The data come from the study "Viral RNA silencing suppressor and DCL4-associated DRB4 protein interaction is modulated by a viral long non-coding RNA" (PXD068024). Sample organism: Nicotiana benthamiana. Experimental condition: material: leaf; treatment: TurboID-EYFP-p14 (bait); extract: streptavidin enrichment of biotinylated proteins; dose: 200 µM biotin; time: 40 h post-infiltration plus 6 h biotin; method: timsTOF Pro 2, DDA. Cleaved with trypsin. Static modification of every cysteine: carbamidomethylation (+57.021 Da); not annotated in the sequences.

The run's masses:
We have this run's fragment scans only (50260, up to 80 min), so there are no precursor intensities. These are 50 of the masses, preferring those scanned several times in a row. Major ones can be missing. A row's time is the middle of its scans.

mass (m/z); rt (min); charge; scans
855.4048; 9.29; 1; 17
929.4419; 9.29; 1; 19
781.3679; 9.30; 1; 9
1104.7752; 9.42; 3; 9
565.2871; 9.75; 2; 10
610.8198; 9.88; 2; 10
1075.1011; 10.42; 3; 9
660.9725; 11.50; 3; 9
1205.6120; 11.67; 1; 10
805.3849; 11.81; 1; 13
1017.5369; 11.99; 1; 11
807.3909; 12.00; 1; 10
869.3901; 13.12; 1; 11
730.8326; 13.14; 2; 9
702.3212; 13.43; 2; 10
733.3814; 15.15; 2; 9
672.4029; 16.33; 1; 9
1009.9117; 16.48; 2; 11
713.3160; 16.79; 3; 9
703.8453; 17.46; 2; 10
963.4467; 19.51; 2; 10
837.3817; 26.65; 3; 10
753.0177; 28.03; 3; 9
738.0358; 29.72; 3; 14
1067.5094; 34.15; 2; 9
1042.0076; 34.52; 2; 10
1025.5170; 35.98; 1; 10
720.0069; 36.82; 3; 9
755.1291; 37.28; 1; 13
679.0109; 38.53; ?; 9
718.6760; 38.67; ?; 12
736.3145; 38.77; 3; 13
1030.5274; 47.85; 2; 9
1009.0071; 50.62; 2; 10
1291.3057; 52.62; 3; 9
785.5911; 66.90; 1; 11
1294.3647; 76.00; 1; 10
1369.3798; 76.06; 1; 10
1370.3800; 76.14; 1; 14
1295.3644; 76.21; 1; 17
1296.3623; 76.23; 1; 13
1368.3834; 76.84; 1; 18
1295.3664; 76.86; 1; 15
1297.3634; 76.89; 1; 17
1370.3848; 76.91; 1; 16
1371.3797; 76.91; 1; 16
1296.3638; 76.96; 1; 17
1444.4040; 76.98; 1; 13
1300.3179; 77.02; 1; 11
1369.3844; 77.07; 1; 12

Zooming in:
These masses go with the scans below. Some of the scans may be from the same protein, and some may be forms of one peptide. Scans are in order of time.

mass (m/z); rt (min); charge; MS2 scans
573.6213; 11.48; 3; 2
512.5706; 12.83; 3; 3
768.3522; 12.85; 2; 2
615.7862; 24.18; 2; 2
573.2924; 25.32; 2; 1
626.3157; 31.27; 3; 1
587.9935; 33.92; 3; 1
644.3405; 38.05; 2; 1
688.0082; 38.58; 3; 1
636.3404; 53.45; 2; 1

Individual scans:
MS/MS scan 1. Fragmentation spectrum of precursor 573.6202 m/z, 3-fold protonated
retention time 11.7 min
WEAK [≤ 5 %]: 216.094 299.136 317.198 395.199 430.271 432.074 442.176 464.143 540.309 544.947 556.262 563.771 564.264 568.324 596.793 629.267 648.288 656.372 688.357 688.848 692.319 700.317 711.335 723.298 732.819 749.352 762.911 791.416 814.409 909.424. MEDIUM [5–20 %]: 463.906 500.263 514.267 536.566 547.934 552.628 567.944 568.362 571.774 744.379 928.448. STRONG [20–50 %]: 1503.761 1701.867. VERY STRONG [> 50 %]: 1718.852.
Assignment: SQQDINKNVDM(+15.99)IAAR - 99%
Protein: Dynamin-related protein 5A (LOC104214162, A0A1U7V1G4, Nicotiana sylvestris)
Ion assignments:
b2	216.094
y3	317.198
y4	430.271
b9 2+	514.267
prec-NH3 3+	567.944
b10 2+	571.774
y12 2+	688.357
y7	791.416
b7	814.409
b8	928.448
y13	1503.761
prec	1718.852

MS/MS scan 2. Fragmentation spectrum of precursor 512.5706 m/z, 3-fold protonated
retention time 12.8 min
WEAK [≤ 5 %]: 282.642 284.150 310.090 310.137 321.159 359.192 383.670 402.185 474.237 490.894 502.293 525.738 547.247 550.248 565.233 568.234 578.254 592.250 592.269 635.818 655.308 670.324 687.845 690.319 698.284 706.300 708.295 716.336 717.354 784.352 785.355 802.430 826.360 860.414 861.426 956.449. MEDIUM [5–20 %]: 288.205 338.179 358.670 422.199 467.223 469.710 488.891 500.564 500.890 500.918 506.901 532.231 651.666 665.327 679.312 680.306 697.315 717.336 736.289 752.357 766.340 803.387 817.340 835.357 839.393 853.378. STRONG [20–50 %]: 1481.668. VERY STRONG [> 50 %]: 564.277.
Assignment: EKEYFSSTPEYR - 99%
Protein: Dynamin-related protein 5A (LOC104214162, A0A1U7V1G4, Nicotiana sylvestris)
Ion assignments:
y4 2+	282.642
y2-NH3	321.159
y2	338.179
a3	359.192
b6-H2O 2+	383.670
y3	467.223
prec-NH3 3+	506.901
b4-H2O	532.231
y4-NH3	547.247
b4	550.248
y4	564.277
y5	665.327
b5-H2O	679.312
b5	697.315
y6	752.357
b6-H2O	766.340
b6	784.352
y7	839.393
b7-H2O	853.378

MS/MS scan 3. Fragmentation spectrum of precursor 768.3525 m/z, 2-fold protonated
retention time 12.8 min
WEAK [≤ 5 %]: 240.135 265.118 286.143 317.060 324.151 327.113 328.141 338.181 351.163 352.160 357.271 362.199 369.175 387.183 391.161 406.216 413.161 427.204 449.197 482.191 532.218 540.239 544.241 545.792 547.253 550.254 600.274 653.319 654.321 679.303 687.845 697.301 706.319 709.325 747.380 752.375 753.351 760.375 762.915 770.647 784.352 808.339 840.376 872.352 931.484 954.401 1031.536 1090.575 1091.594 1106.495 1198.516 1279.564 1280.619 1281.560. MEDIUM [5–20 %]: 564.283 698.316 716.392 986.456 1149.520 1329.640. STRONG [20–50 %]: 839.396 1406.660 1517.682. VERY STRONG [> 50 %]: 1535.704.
Same neutral mass as scan 2, in a different charge state and at about the same time. The peaks in common include that scan's b4, b6, y2, y4 and y7.
Assignment: EKEYFSSTPEYR - 99%
Protein: Dynamin-related protein 5A (LOC104214162, A0A1U7V1G4, Nicotiana sylvestris)
Ion assignments:
b2-H2O	240.135
y2	338.181
b3-H2O	369.175
b3	387.183
y4-NH3	547.253
b4	550.254
y4	564.283
b5-H2O	679.303
b6	784.352
y7	839.396
y8	986.456
y9	1149.520
b10	1198.516
y11	1406.660
prec	1535.704

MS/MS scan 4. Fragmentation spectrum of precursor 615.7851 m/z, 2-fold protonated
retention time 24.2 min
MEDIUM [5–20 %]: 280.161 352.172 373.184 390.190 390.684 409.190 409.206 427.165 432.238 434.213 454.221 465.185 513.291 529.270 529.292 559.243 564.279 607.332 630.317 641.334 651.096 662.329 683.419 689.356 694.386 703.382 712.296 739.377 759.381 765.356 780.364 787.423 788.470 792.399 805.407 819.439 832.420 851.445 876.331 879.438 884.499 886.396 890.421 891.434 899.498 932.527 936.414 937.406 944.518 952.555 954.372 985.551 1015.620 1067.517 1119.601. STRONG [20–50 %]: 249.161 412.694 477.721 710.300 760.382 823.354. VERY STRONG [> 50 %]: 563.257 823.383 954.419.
Assignment: LYMIM(+15.99)EVCR - 90%
Protein: Dynamin-related protein 5A (LOC104214162, A0A1U7V1G4, Nicotiana sylvestris)
Ion assignments:
a2	249.161
b3-H2O	390.190
y3	434.213
y7 2+	477.721
y8 2+	559.243
y4	563.257
y5	710.300
y6-CH4SO	759.381
y6	823.383
y7-CH4SO	890.421
y7-H2O	936.414
y7-NH3	937.406
y7	954.419

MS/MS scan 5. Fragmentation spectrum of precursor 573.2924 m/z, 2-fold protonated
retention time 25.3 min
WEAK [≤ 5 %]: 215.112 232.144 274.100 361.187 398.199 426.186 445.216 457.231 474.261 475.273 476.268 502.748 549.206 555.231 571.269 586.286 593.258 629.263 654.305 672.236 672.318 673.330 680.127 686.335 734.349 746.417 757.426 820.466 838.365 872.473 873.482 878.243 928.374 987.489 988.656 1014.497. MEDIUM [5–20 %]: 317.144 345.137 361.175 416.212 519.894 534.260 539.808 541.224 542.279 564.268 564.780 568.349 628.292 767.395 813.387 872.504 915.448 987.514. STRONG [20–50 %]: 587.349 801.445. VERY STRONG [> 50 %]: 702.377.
Assignment: GTDAVDILEGR - 99%
Protein: Dynamin-related protein 5A (LOC104214162, A0A1U7V1G4, Nicotiana sylvestris)
Ion assignments:
y2-NH3	215.112
y2	232.144
b3	274.100
a4	317.144
b4	345.137
y3	361.187
y4	474.261
b6-H2O	541.224
prec-NH3 2+	564.780
y5	587.349
b7-H2O	654.305
b7	672.318
y6	702.377
b8-H2O	767.395
y7	801.445
y8	872.473
y9	987.514

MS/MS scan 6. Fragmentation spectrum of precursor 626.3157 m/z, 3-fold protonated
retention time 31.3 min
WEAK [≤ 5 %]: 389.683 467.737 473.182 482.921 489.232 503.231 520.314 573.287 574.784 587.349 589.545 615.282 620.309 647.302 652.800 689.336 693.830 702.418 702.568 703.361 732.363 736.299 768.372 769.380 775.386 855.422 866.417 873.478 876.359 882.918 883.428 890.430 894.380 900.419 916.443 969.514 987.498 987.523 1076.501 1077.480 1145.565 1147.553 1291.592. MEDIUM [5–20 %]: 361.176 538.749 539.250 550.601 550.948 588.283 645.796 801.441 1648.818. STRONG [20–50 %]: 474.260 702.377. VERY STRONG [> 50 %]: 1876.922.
Against scan 5, the neutral mass is about 731.36 Da heavier. Recurring here: scan 5's y4, y5, y6, y7 and y9. Shifted by that mass: scan 5's b4 to 1076.501 (b10 here).
Assignment: IDLM(+15.99)DKGTDAVDILEGR - 99%
Protein: Dynamin-related protein 5A (LOC104214162, A0A1U7V1G4, Nicotiana sylvestris)
Ion assignments:
y3	361.176
y4	474.260
b4	489.232
b9 2+	503.231
b10 2+	538.749
b10 2+ 13C	539.250
y11 2+	573.287
y5	587.349
b11 2+	588.283
prec-H2O 3+	620.309
b12 2+	645.796
b13-NH3 2+	693.830
y6	702.377
b6	732.363
y14 2+	768.372
y7	801.441
b8	890.430
y9-H2O	969.514
y9	987.523
b10	1076.501
y11	1145.565
y15	1648.818
prec	1876.922

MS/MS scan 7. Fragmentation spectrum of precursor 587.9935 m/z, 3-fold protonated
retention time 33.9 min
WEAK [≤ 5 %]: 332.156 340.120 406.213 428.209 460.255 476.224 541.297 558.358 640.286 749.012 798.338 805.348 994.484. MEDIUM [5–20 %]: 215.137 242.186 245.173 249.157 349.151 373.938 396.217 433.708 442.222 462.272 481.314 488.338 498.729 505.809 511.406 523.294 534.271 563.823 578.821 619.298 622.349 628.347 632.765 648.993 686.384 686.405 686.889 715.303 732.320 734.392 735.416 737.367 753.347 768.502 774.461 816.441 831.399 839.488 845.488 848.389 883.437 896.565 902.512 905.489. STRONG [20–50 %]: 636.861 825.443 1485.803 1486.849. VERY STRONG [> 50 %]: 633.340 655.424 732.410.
Assignment: IYNVFDNQLPAALKR - 99%
Protein: Dynamin-related protein 5A (LOC104214162, A0A1U7V1G4, Nicotiana sylvestris)
Ion assignments:
a2	249.157
int. PAALK	481.314
y9 2+	505.809
y11-NH3 2+	628.347
y11 2+	636.861
y6	655.424
y12 2+	686.384
y12 2+ 13C	686.889
y7	768.502
y14-NH3 2+	816.441
b7-H2O	848.389
y8	896.565
y13	1485.803

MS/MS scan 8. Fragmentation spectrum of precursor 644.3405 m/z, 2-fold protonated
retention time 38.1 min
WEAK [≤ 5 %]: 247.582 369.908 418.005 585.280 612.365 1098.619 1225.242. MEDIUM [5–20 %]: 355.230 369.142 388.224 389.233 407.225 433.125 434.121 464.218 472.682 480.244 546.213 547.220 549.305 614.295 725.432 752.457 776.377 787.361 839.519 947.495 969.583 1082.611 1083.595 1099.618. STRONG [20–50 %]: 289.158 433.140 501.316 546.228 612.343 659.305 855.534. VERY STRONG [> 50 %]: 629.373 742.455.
Assignment: (+42.01)-M(+15.99)ENLIQLVNR - 99%
Protein: Dynamin-related protein 5A (LOC104214162, A0A1U7V1G4, Nicotiana sylvestris)
Ion assignments:
y2	289.158
int. LIQ	355.230
b3-CH4SO	369.142
y3	388.224
b3	433.140
y4	501.316
b4	546.228
y5-NH3	612.343
y5	629.373
b5	659.305
y6-NH3	725.432
y6	742.455
b6	787.361
y7	855.534
y8	969.583
y9	1098.619

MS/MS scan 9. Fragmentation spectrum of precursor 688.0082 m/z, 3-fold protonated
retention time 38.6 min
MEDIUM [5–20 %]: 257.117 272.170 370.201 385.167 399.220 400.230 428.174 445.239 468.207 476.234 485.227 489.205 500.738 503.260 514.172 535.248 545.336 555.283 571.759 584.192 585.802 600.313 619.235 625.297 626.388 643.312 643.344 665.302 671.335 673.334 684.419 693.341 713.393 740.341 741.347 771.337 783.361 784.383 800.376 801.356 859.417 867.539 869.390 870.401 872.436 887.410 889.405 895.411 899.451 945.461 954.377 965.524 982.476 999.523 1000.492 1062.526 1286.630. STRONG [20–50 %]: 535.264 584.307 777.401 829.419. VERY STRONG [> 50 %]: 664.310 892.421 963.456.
Assignment: VAVEGQSESIVADIENM(+15.99)VR - 99%
Protein: Dynamin-related protein 5A (LOC104214162, A0A1U7V1G4, Nicotiana sylvestris)
Ion assignments:
b4	399.220
y4	535.264
b6	584.307
y5-CH4SO	600.313
a7	643.344
y5	664.310
b7	671.335
y6-CH4SO	713.393
y6	777.401
b8-NH3	783.361
b8	800.376
a9	859.417
b9-H2O	869.390
b9-H2O 13C	870.401
b9	887.410
y7	892.421
y8-H2O	945.461
y8	963.456
b10-H2O	982.476
b10	1000.492
y9	1062.526

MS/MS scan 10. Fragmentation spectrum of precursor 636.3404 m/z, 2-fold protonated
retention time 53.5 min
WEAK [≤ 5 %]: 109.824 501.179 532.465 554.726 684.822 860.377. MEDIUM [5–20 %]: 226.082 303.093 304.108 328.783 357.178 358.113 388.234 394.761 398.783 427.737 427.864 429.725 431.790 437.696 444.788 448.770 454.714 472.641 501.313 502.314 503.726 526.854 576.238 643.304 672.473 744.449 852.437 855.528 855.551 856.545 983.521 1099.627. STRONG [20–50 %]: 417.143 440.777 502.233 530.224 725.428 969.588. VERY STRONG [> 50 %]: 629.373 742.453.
Compared with scan 8, this peptide measures about 16.00 Da lighter. The peaks in common include that scan's y3, y4, y5, y6, y7 and y8. Moved by the same mass: that scan's b3 to 417.143, b4 to 530.224, b5 to 643.304.
Assignment: (+42.01)-MENLIQLVNR - 99%
Protein: Dynamin-related protein 5A (LOC104214162, A0A1U7V1G4, Nicotiana sylvestris)
Ion assignments:
int. ENL	357.178
y3	388.234
b3	417.143
y4	501.313
a4	502.233
b4	530.224
y5	629.373
b5	643.304
y6-NH3	725.428
y6	742.453
y7	855.551
y8	969.588
b8	983.521

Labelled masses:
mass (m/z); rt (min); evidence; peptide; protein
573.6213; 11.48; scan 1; SQQDINKNVDM(+15.99)IAAR; Dynamin-related protein 5A (A0A1U7V1G4)
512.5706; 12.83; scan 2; EKEYFSSTPEYR; Dynamin-related protein 5A (A0A1U7V1G4)
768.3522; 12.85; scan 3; EKEYFSSTPEYR; Dynamin-related protein 5A (A0A1U7V1G4)
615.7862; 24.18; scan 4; LYMIM(+15.99)EVCR; Dynamin-related protein 5A (A0A1U7V1G4)
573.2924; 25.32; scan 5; GTDAVDILEGR; Dynamin-related protein 5A (A0A1U7V1G4)
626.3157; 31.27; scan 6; IDLM(+15.99)DKGTDAVDILEGR; Dynamin-related protein 5A (A0A1U7V1G4)
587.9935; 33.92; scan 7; IYNVFDNQLPAALKR; Dynamin-related protein 5A (A0A1U7V1G4)
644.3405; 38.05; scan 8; (+42.01)-M(+15.99)ENLIQLVNR; Dynamin-related protein 5A (A0A1U7V1G4)
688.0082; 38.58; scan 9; VAVEGQSESIVADIENM(+15.99)VR; Dynamin-related protein 5A (A0A1U7V1G4)
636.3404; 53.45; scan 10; (+42.01)-MENLIQLVNR; Dynamin-related protein 5A (A0A1U7V1G4)

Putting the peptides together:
- Scans 1, 2, 3, 4, 5, 6, 7, 8, 9 and 10: 8 peptides of Dynamin-related protein 5A (LOC104214162, A0A1U7V1G4, Nicotiana sylvestris). These scans cover residues 1-10, 148-166, 212-228, 243-257, 260-271, 331-339 and 359-373 of its 609 residues.